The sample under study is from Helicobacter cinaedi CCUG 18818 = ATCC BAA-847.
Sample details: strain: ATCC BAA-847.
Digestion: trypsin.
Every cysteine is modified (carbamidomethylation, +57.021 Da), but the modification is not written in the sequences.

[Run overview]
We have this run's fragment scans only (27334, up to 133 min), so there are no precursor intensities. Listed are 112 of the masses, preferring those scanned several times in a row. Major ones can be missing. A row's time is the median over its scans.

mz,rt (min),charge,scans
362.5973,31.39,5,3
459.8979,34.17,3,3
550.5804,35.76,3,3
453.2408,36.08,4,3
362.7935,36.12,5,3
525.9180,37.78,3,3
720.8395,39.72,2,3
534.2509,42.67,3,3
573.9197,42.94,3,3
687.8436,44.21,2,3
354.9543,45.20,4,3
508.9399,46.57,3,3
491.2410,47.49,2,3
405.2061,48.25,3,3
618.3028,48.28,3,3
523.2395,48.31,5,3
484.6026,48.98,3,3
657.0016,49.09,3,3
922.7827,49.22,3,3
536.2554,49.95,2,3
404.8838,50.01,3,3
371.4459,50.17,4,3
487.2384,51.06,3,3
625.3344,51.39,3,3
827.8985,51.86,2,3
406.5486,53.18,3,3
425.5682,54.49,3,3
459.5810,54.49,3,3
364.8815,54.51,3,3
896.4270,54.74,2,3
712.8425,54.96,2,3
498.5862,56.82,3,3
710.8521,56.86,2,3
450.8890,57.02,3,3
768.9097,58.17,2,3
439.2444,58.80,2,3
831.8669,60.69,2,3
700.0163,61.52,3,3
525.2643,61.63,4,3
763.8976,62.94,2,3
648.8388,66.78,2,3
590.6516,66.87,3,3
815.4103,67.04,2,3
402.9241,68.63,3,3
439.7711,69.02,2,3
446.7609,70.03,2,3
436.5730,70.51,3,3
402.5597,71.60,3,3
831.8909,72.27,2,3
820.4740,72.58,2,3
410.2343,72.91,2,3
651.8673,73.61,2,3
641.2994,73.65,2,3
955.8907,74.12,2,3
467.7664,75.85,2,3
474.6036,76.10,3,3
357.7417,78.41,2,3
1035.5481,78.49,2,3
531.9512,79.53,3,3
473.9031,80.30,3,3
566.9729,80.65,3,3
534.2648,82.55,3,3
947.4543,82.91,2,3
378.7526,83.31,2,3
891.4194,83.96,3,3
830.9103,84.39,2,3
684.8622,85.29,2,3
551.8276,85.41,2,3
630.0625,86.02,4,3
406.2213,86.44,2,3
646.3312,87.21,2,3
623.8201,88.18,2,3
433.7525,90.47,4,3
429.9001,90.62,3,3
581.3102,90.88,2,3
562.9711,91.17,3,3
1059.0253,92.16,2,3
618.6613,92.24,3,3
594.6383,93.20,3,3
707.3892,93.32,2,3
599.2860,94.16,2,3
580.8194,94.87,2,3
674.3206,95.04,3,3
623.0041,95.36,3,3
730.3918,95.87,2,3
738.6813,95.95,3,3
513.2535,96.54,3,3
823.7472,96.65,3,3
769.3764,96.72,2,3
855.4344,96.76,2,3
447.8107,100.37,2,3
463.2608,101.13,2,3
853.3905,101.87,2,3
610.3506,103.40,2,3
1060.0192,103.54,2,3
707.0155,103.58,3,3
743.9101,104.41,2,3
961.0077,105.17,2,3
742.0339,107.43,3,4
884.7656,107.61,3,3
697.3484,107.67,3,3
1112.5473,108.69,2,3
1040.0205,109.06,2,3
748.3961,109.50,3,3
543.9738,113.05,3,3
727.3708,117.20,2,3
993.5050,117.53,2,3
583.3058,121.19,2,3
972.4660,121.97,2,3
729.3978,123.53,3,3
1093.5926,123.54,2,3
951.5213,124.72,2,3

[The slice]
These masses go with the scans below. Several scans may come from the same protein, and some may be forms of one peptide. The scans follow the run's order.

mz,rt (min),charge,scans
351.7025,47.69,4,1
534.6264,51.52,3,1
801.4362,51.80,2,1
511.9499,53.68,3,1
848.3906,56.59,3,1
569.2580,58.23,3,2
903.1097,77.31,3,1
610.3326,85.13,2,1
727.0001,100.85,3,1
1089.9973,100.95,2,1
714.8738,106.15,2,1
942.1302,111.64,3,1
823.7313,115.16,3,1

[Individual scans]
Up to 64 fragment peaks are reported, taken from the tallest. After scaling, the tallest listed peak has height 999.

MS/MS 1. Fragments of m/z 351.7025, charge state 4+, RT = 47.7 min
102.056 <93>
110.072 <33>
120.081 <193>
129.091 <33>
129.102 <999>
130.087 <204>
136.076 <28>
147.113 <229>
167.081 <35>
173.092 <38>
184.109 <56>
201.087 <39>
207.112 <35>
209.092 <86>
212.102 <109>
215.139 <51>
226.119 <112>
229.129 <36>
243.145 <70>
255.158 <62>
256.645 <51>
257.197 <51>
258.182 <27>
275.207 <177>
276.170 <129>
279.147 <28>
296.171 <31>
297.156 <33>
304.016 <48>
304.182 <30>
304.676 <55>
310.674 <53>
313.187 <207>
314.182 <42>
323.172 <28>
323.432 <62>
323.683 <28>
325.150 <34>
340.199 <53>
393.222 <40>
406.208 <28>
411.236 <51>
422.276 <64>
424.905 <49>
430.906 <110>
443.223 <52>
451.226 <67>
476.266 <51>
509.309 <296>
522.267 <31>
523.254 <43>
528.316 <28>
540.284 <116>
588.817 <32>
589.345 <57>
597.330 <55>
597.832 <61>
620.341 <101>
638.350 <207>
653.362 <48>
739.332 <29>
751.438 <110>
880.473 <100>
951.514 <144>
Marked peaks:
  147.11 y1 +K
  275.21 y2 +K
  422.28 y3 +F
  509.31 y4 +S
  255.16 y4^2
  638.35 y5 +E
  751.44 y6 +L
  880.47 y7 +E
  951.51 y8 +A
  476.27 y8^2
  597.33 y10^2 +NK
  430.91 y11^3 +P
  323.43 y11^4
  653.36 b6
  129.10 y1-H2O
  130.09 y1-NH3
  257.20 y2-H2O
  258.18 y2-NH3
  620.34 y5-H2O
  310.67 y5-H2O^2
  588.82 y10-NH3^2
  314.18 internal-NKA
  340.20 internal-PNK
  411.24 internal-PNKA
  443.22 internal-NKAE
  102.06 immonium E
  120.08 immonium F
  323.68 y11^4 iso1
  597.83 y10^2 iso1
Suggested sequence: LPNKAELESFKK
Posterior probability: 99%
From: Citrate synthase (prpC, A0AAI8MNJ9)

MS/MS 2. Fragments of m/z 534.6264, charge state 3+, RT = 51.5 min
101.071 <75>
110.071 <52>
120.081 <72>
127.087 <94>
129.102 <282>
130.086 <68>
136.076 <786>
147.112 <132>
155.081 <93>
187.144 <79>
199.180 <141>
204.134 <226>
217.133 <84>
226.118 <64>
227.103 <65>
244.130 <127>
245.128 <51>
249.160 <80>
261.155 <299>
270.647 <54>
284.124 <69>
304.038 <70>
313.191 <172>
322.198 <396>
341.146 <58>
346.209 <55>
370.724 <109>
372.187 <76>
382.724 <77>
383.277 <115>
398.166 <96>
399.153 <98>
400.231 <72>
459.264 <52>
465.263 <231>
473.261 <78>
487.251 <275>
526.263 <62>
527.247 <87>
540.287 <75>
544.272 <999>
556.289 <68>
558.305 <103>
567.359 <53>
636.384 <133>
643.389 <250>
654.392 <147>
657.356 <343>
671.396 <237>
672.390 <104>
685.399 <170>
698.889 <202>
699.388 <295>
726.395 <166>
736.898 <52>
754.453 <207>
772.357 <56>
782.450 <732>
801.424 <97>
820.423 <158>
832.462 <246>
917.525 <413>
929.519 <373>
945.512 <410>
Marked peaks:
  147.11 y1 +K
  261.16 y2 +N
  487.25 y4 +PE
  244.13 y4^2
  544.27 y5 +G
  657.36 y6 +I
  820.42 y7 +Y
  383.28 b3 +LIR
  567.36 b5 +PS
  654.39 b6 +S
  782.45 b7 +Q
  945.51 b8 +Y
  473.26 b8^2
  129.10 y1-H2O
  130.09 y1-NH3
  372.19 y3-H2O
  526.26 y5-H2O
  527.25 y5-NH3
  636.38 b6-H2O
  382.72 b7-H2O^2
  199.18 a2
  754.45 a7
  917.53 a8
  127.09 internal-GP-CO
  155.08 internal-GP
  227.10 internal-PE
  284.12 internal-GPE
  341.15 internal-PEN
  398.17 internal-GPEN
  101.07 immonium Q
  136.08 immonium Y
Suggested sequence: LIRPSSQYIGPENK
Posterior probability: 99%
From: Citrate synthase (prpC, A0AAI8MNJ9)

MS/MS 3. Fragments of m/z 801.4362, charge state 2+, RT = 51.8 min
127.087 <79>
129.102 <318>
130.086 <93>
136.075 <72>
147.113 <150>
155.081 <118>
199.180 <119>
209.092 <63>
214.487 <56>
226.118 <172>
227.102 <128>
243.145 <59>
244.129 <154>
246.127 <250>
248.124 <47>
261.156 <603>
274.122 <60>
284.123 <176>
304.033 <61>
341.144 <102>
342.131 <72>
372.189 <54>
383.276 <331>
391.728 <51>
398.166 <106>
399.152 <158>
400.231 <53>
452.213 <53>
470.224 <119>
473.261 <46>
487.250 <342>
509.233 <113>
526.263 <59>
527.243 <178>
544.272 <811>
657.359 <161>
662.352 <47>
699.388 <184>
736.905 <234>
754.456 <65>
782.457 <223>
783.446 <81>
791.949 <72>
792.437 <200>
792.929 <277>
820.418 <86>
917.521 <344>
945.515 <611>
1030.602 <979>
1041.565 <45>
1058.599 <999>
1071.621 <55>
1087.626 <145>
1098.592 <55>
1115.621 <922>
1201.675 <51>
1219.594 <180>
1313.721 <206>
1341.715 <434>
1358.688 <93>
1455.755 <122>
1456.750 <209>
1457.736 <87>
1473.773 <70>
The same neutral mass as scan 2, at another charge and at about the same time. The peaks in common include scan 2's b8, b8^2, y1, y2, y4, y5, y6 and y7.
Marked peaks:
  147.11 y1 +K
  261.16 y2 +N
  487.25 y4 +PE
  544.27 y5 +G
  657.36 y6 +I
  820.42 y7 +Y
  1219.59 y11
  383.28 b3 +LIR
  782.46 b7
  391.73 b7^2
  945.52 b8 +Y
  473.26 b8^2
  1058.60 b9 +I
  1115.62 b10 +G
  1341.72 b12 +PE
  1455.76 b13 +N
  129.10 y1-H2O
  130.09 y1-NH3
  243.15 y2-H2O
  244.13 y2-NH3
  372.19 y3-H2O
  470.22 y4-NH3
  526.26 y5-H2O
  527.24 y5-NH3
  1041.57 b9-NH3
  1098.59 b10-NH3
  662.35 b12-H2O^2
  199.18 a2
  754.46 a7
  917.52 a8
  1030.60 a9
  1087.63 a10
  1313.72 a12
  792.44 p-H2O^2
  792.93 p-NH3^2
  127.09 internal-GP-CO
  155.08 internal-GP
  209.09 internal-PE-H2O
  227.10 internal-PE
  284.12 internal-GPE
  341.14 internal-PEN
  398.17 internal-GPEN
  136.08 immonium Y
  1456.75 b13 iso1
Suggested sequence: LIRPSSQYIGPENK
Posterior probability: 99%
From: Citrate synthase (prpC, A0AAI8MNJ9)

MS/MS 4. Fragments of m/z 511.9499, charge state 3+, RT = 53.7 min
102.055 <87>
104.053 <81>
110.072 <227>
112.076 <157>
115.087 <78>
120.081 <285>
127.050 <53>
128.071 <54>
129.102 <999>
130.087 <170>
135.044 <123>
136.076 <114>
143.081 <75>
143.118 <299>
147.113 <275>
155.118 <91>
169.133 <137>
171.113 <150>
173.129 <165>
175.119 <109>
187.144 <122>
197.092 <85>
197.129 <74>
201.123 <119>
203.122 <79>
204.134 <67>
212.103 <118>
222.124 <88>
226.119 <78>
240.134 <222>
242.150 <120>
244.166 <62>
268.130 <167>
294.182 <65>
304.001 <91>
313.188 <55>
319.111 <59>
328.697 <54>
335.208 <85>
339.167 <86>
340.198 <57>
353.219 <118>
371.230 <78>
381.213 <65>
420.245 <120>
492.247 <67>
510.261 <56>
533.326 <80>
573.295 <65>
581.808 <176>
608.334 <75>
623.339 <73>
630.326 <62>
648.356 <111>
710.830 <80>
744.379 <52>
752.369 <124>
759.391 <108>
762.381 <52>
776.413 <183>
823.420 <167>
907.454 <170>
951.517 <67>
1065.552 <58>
Marked peaks:
  147.11 y1 +K
  294.18 y2 +F
  381.21 y3 +S
  510.26 y4 +E
  623.34 y5 +L
  752.37 y6 +E
  823.42 y7 +A
  951.52 y8 +K
  1065.55 y9 +N
  581.81 y10^2 +P
  371.23 b3 +EKL
  129.10 y1-H2O
  130.09 y1-NH3
  492.25 y4-H2O
  573.30 y10-NH3^2
  240.13 b2-H2O
  353.22 b3-H2O
  102.06 a1
  340.20 internal-PNK
  120.08 immonium F
Suggested sequence: EKLPNKAELESFK selected as M+1
Posterior probability: 99%
From: Citrate synthase (prpC, A0AAI8MNJ9)

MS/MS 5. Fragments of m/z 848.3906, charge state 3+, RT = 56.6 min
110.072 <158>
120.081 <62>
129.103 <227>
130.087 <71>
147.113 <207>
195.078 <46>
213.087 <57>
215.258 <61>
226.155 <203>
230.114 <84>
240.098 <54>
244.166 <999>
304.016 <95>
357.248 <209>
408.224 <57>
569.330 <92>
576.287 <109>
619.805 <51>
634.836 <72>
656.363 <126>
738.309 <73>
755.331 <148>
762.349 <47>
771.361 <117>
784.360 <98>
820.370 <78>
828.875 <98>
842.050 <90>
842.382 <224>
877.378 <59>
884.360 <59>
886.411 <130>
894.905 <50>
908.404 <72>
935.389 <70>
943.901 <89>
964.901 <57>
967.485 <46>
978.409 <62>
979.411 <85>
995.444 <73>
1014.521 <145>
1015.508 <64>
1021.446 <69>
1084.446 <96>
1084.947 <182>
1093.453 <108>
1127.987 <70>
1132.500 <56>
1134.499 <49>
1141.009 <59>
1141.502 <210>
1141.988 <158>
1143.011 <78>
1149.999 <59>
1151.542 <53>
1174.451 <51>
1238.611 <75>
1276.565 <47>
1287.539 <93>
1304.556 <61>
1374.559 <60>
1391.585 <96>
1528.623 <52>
Marked peaks:
  147.11 y1 +K
  1151.54 y10
  576.29 y10^2
  1238.61 y11 +S
  619.81 y11^2
  1143.01 y19^2
  1141.50 b20^2
  129.10 y1-H2O
  130.09 y1-NH3
  1021.45 y9-NH3
  1134.50 y19-NH3^2
  908.40 b8-NH3
  1287.54 b11-H2O
  1374.56 b12-H2O
  894.91 b16-H2O^2
  1132.50 b20-H2O^2
  842.38 p-H2O^3
  110.07 immonium H
  120.08 immonium F
Suggested sequence: NGSFKYNNQDHSILMGLMCADK
Posterior probability: 30%
From: Amine oxidase (HCBAA847_0311, A0AAI8MLR1), if the peptide is right

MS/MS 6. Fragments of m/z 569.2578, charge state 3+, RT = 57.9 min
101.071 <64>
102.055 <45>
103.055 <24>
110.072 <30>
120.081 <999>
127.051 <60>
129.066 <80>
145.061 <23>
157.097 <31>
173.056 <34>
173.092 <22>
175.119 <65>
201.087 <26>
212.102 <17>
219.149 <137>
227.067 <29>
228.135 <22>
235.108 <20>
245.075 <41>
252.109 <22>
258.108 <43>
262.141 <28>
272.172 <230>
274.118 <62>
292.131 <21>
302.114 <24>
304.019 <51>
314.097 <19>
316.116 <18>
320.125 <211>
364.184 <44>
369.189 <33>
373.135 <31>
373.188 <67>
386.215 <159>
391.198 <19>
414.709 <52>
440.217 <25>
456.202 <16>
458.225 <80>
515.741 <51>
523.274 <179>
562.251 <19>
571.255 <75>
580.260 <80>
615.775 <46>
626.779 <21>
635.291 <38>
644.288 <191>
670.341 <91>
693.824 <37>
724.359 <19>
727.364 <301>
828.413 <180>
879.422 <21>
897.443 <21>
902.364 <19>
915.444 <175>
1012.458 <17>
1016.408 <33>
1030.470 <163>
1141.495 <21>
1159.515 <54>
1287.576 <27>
Marked peaks: no assignments
Suggested sequence: no confident match

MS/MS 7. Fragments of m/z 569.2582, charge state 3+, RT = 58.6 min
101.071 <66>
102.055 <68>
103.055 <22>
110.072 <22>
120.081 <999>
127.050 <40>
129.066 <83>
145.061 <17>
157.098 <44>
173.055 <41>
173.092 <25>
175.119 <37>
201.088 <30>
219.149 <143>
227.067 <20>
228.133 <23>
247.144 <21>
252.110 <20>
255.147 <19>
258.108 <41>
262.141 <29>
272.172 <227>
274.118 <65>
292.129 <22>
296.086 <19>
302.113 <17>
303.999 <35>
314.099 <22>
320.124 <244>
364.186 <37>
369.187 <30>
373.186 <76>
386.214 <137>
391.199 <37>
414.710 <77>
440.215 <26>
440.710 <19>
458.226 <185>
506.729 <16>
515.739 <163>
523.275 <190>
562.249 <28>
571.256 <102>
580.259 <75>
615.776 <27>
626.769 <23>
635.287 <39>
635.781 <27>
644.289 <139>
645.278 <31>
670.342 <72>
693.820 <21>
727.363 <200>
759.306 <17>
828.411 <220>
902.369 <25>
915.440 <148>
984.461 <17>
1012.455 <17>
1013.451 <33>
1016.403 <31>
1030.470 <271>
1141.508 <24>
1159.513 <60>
Marked peaks: no assignments
Suggested sequence: none found

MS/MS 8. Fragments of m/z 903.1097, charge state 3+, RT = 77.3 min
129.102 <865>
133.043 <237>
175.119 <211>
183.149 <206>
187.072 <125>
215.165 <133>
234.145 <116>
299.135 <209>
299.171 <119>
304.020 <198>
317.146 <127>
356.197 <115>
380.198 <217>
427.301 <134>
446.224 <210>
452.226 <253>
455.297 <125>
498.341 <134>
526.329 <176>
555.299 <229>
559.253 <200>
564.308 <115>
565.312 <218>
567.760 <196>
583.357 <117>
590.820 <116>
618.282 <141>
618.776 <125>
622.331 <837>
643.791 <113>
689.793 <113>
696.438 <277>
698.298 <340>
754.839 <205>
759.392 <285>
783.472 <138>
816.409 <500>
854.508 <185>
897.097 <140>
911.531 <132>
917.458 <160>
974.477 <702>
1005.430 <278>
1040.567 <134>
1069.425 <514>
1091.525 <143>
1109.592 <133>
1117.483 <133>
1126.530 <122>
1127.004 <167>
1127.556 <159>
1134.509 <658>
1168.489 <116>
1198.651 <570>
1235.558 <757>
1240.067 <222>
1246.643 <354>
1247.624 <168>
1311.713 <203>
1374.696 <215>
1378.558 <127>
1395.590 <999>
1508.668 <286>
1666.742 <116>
Marked peaks:
  175.12 y1 +R
  452.23 y3 +NY
  565.31 y4 +L
  622.33 y5 +G
  759.39 y6 +H
  380.20 y6^2
  816.41 y7 +G
  917.46 y8 +T
  974.48 y9 +G
  1134.51 y10 +C
  567.76 y10^2
  1235.56 y11 +T
  618.28 y11^2
  1395.59 y12 +C
  698.30 y12^2
  1508.67 y13 +I
  754.84 y13^2
  1666.74 y15 +SA
  1240.07 y25^2
  455.30 b5
  526.33 b6 +A
  583.36 b7 +G
  696.44 b8 +I
  783.47 b9 +S
  854.51 b10 +A
  911.53 b11 +G
  1040.57 b12 +E
  564.31 b13^2 +S
  1198.65 b14 +A
  1311.71 b15 +I
  1117.48 y10-NH3
  559.25 y10-NH3^2
  1378.56 y12-NH3
  689.79 y12-NH3^2
  1109.59 b13-H2O
  555.30 b13-H2O^2
  590.82 b14-H2O^2
  427.30 a5
  498.34 a6
  897.10 p-NH3^3
  187.07 internal-GE
  299.17 internal-GGLA
  133.04 immonium C(cam)
Suggested sequence: KVGGLAGISAGESAICTCGTGHGLNYR selected as M+1
Posterior probability: 99%
From: Citrate synthase (prpC, A0AAI8MNJ9)

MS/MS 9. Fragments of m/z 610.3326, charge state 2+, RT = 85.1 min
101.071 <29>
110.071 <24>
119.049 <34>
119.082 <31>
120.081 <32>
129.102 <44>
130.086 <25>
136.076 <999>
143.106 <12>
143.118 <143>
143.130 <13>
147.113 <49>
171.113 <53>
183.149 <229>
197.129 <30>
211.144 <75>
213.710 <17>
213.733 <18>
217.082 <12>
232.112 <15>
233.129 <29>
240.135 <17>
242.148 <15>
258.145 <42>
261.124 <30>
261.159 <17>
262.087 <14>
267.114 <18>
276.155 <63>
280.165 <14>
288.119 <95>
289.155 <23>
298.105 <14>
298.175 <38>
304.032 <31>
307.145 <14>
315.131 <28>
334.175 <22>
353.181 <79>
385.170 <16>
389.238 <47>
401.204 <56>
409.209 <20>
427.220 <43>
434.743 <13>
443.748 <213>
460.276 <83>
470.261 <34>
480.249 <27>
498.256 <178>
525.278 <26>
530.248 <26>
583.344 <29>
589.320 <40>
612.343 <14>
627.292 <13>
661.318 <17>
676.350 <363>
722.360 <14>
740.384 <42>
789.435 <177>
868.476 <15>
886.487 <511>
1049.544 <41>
Marked peaks:
  147.11 y1 +K
  276.16 y2 +E
  389.24 y3 +I
  460.28 y4 +A
  589.32 y5 +E
  676.35 y6 +S
  789.44 y7 +I
  886.49 y8 +P
  443.75 y8^2
  1049.54 y9 +Y
  525.28 y9^2
  171.11 b2 +GL
  334.18 b3 +Y
  129.10 y1-H2O
  130.09 y1-NH3
  258.15 y2-H2O
  868.48 y8-H2O
  434.74 y8-H2O^2
  143.12 a2
  183.15 internal-PI-CO
  211.14 internal-PI
  217.08 internal-SE
  233.13 internal-YP-CO
  261.12 internal-YP
  280.17 internal-PIS-H2O
  288.12 internal-SEA
  298.18 internal-PIS
  401.20 internal-ISEA
  427.22 internal-PISE
  498.26 internal-PISEA
  136.08 immonium Y
Suggested sequence: GLYPISEAIEK
Posterior probability: 99%
From: Citrate synthase (prpC, A0AAI8MNJ9)

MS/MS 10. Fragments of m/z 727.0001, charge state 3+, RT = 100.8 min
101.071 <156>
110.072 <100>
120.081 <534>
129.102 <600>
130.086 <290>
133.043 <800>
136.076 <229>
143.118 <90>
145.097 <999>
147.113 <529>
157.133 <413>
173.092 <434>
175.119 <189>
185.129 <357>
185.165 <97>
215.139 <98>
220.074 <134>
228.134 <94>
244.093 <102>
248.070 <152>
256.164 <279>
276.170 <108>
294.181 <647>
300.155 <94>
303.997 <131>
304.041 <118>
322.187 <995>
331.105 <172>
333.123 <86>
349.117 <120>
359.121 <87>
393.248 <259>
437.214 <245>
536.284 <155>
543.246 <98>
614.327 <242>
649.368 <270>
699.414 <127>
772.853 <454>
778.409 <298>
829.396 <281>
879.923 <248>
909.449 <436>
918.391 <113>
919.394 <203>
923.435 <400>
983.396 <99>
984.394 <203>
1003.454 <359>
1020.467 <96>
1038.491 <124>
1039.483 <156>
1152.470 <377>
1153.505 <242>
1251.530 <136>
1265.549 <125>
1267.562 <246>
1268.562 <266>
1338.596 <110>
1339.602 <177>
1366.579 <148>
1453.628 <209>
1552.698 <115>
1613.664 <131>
Marked peaks:
  147.11 y1 +K
  294.18 y2 +F
  393.25 y3 +V
  772.85 y12^2
  829.40 y13^2 +L
  879.92 y14^2 +T
  923.44 y15^2 +S
  1003.45 y16^2 +C
  173.09 b2 +TA
  333.12 b3 +C
  129.10 y1-H2O
  130.09 y1-NH3
  276.17 y2-H2O
  145.10 a2
  331.11 internal-CST-H2O
  349.12 internal-CST
  120.08 immonium F
  133.04 immonium C(cam)
  136.08 immonium Y
Suggested sequence: TACSTLGCLEREEYDVFK selected as M+1
Posterior probability: 90%
From: Citrate synthase (prpC, A0AAI8MNJ9)

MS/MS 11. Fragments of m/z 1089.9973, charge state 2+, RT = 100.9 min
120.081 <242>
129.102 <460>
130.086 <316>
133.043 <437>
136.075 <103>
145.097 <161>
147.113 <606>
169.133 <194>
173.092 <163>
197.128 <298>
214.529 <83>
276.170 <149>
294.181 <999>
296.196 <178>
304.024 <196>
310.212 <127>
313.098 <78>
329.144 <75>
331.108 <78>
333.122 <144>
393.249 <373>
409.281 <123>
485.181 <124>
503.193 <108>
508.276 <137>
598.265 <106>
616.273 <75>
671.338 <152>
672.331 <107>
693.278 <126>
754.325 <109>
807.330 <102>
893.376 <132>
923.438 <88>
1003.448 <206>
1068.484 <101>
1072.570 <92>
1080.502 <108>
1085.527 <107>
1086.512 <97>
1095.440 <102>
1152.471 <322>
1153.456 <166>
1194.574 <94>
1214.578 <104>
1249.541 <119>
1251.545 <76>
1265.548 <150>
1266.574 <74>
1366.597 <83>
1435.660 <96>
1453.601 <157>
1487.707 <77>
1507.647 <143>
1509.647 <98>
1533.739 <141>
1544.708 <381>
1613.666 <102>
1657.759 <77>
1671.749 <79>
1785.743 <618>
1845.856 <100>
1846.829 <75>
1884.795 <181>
Marked peaks:
  147.11 y1 +K
  294.18 y2 +F
  393.25 y3 +V
  508.28 y4 +D
  671.34 y5 +Y
  1085.53 y8 +REE
  1214.58 y9 +E
  1544.71 y12 +GCL
  1845.86 y15 +STL
  923.44 y15^2
  1003.45 y16^2 +C
  173.09 b2 +TA
  333.12 b3 +C
  1507.65 b13
  754.33 b13^2
  1785.74 b15 +YD
  893.38 b15^2
  1884.80 b16 +V
  129.10 y1-H2O
  130.09 y1-NH3
  276.17 y2-H2O
  503.19 b5-H2O
  616.27 b6-H2O
  145.10 a2
  1080.50 p-H2O^2
  120.08 immonium F
  133.04 immonium C(cam)
  136.08 immonium Y
Suggested sequence: TACSTLGCLEREEYDVFK selected as M+1
Posterior probability: 99%
From: Citrate synthase (prpC, A0AAI8MNJ9)

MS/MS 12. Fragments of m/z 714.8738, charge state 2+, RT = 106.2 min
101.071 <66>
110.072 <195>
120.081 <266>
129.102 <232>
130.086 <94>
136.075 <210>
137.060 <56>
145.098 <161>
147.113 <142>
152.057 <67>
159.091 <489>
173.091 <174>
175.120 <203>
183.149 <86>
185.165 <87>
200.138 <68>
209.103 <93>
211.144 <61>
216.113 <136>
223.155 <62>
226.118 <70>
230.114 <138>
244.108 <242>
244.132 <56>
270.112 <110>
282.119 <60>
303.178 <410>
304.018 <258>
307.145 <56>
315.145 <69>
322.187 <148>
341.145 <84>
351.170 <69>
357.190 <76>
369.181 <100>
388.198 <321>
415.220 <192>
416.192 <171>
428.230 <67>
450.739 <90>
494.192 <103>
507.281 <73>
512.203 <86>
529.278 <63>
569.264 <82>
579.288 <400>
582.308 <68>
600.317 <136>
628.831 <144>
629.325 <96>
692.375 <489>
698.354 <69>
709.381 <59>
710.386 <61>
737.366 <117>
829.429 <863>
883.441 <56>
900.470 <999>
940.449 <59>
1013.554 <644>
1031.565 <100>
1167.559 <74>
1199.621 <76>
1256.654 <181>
Marked peaks:
  175.12 y1 +R
  303.18 y2 +Q
  579.29 y4 +FE
  692.38 y5 +I
  829.43 y6 +H
  415.22 y6^2
  900.47 y7 +A
  450.74 y7^2
  1013.55 y8 +L
  507.28 y8^2
  1199.62 y9 +W
  1256.65 y10 +G
  628.83 y10^2
  173.09 b2 +TA
  230.11 b3 +G
  416.19 b4 +W
  529.28 b5 +L
  600.32 b6 +A
  737.37 b7 +H
  883.44 y7-NH3
  582.31 b6-H2O
  145.10 a2
  388.20 a4
  709.38 a7
  209.10 internal-AH
  216.11 internal-GW-CO
  244.11 internal-GW
  315.15 internal-AGW
  322.19 internal-LAH
  357.19 internal-GWL
  428.23 internal-AGWL
  101.07 immonium Q
  110.07 immonium H
  120.08 immonium F
  159.09 immonium W
Suggested sequence: TAGWLAHIFEQR
Posterior probability: 99%
From: Citrate synthase (prpC, A0AAI8MNJ9)

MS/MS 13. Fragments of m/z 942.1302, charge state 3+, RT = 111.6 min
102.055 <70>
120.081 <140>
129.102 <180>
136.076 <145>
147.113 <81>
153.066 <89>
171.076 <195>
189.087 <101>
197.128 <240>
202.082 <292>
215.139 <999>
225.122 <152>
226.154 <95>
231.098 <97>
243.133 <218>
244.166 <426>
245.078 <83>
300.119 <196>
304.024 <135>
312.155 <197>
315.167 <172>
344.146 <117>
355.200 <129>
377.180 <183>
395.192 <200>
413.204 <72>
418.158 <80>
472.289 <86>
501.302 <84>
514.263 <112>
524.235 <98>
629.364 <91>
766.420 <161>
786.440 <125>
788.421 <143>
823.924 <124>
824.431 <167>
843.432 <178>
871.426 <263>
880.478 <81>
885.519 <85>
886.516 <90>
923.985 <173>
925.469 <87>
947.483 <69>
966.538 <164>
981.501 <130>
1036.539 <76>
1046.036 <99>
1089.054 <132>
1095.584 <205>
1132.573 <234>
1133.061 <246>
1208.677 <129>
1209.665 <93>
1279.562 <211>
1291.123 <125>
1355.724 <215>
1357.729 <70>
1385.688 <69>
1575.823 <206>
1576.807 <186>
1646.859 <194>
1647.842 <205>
Marked peaks:
  147.11 y1 +K
  244.17 y2 +P
  501.30 y4 +KE
  629.36 y5 +Q
  766.42 y6 +H
  966.54 y8 +SL
  1095.58 y9 +E
  1208.68 y10 +L
  1355.72 y11 +F
  1575.82 y13 +GY
  788.42 y13^2
  1646.86 y14 +A
  823.92 y14^2
  880.48 y15^2 +I
  923.99 y16^2 +S
  981.50 y17^2 +D
  1089.05 y19^2 +SQ
  1132.57 y20^2 +S
  1291.12 y23^2 +STE
  243.13 b2 +EI
  129.10 y1-H2O
  226.15 y2-H2O
  355.20 y3-H2O
  1036.54 y18-H2O^2
  225.12 b2-H2O
  312.16 b3-H2O
  413.20 b4-H2O
  102.06 a1
  215.14 a2
  171.08 internal-ST-H2O
  189.09 internal-ST
  231.10 internal-TE
  418.16 internal-SSQD
  120.08 immonium F
  136.08 immonium Y
  824.43 y14^2 iso1
Suggested sequence: EISTESSQDSIAGYFLESLHQKEPK selected as M+1
Posterior probability: 99%
From: Citrate synthase (prpC, A0AAI8MNJ9)

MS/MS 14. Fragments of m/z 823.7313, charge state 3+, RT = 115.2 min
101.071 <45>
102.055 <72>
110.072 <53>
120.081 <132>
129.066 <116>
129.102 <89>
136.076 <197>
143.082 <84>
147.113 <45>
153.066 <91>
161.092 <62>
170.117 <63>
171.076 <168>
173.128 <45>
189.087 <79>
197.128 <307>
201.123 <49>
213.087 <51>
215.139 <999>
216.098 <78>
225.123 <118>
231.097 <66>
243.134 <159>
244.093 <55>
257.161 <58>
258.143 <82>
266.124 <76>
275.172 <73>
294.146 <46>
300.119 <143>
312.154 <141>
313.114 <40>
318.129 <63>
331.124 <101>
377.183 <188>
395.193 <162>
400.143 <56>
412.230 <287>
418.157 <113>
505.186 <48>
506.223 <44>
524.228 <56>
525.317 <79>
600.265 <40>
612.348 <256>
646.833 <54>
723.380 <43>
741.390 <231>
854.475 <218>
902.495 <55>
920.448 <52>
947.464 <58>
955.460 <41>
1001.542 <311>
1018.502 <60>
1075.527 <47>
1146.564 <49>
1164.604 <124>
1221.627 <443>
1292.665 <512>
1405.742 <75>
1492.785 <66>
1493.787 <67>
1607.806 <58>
Marked peaks:
  147.11 y1 +K
  275.17 y2 +Q
  412.23 y3 +H
  525.32 y4 +L
  612.35 y5 +S
  741.39 y6 +E
  854.48 y7 +L
  1001.54 y8 +F
  1164.60 y9 +Y
  1221.63 y10 +G
  1292.67 y11 +A
  646.83 y11^2
  1405.74 y12 +I
  1492.79 y13 +S
  1607.81 y14 +D
  955.46 y17^2 +SSQ
  243.13 b2 +EI
  129.10 y1-H2O
  257.16 y2-H2O
  258.14 y2-NH3
  723.38 y6-H2O
  225.12 b2-H2O
  312.15 b3-H2O
  102.06 a1
  215.14 a2
  129.07 internal-AG
  161.09 internal-ST-CO
  171.08 internal-ST-H2O
  173.13 internal-IS-CO
  189.09 internal-ST
  201.12 internal-IS
  213.09 internal-TE-H2O
  216.10 internal-SQ
  231.10 internal-TE
  244.09 internal-QD
  266.12 internal-HQ
  300.12 internal-STE-H2O
  313.11 internal-SQD-H2O
  318.13 internal-STE
  331.12 internal-SQD
  418.16 internal-SSQD
  101.07 immonium Q
  110.07 immonium H
  120.08 immonium F
  136.08 immonium Y
  1493.79 y13 iso1
Suggested sequence: EISTESSQDSIAGYFLESLHQK
Posterior probability: 99%
From: Citrate synthase (prpC, A0AAI8MNJ9)

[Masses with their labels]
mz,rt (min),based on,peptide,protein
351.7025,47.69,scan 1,LPNKAELESFKK,prpC
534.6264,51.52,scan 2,LIRPSSQYIGPENK,prpC
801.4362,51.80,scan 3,LIRPSSQYIGPENK,prpC
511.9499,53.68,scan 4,EKLPNKAELESFK selected as M+1,prpC
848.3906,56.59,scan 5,NGSFKYNNQDHSILMGLMCADK (only a guess),"Amine oxidase (A0AAI8MLR1), if the peptide is right"
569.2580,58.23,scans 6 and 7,unknown,-
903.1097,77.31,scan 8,KVGGLAGISAGESAICTCGTGHGLNYR selected as M+1,prpC
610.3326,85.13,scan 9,GLYPISEAIEK,prpC
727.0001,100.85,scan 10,TACSTLGCLEREEYDVFK selected as M+1,prpC
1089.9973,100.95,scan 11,TACSTLGCLEREEYDVFK selected as M+1,prpC
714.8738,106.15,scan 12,TAGWLAHIFEQR,prpC
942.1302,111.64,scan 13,EISTESSQDSIAGYFLESLHQKEPK selected as M+1,prpC
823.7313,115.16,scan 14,EISTESSQDSIAGYFLESLHQK,prpC

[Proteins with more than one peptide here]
- Scans 1, 2, 3, 4, 8, 9, 10, 11, 12, 13 and 14: 9 peptides of Citrate synthase (prpC, A0AAI8MNJ9). These scans cover residues 11-37, 60-73, 104-121, 154-178, 298-308, 347-358 and 363-376 of its 384 residues.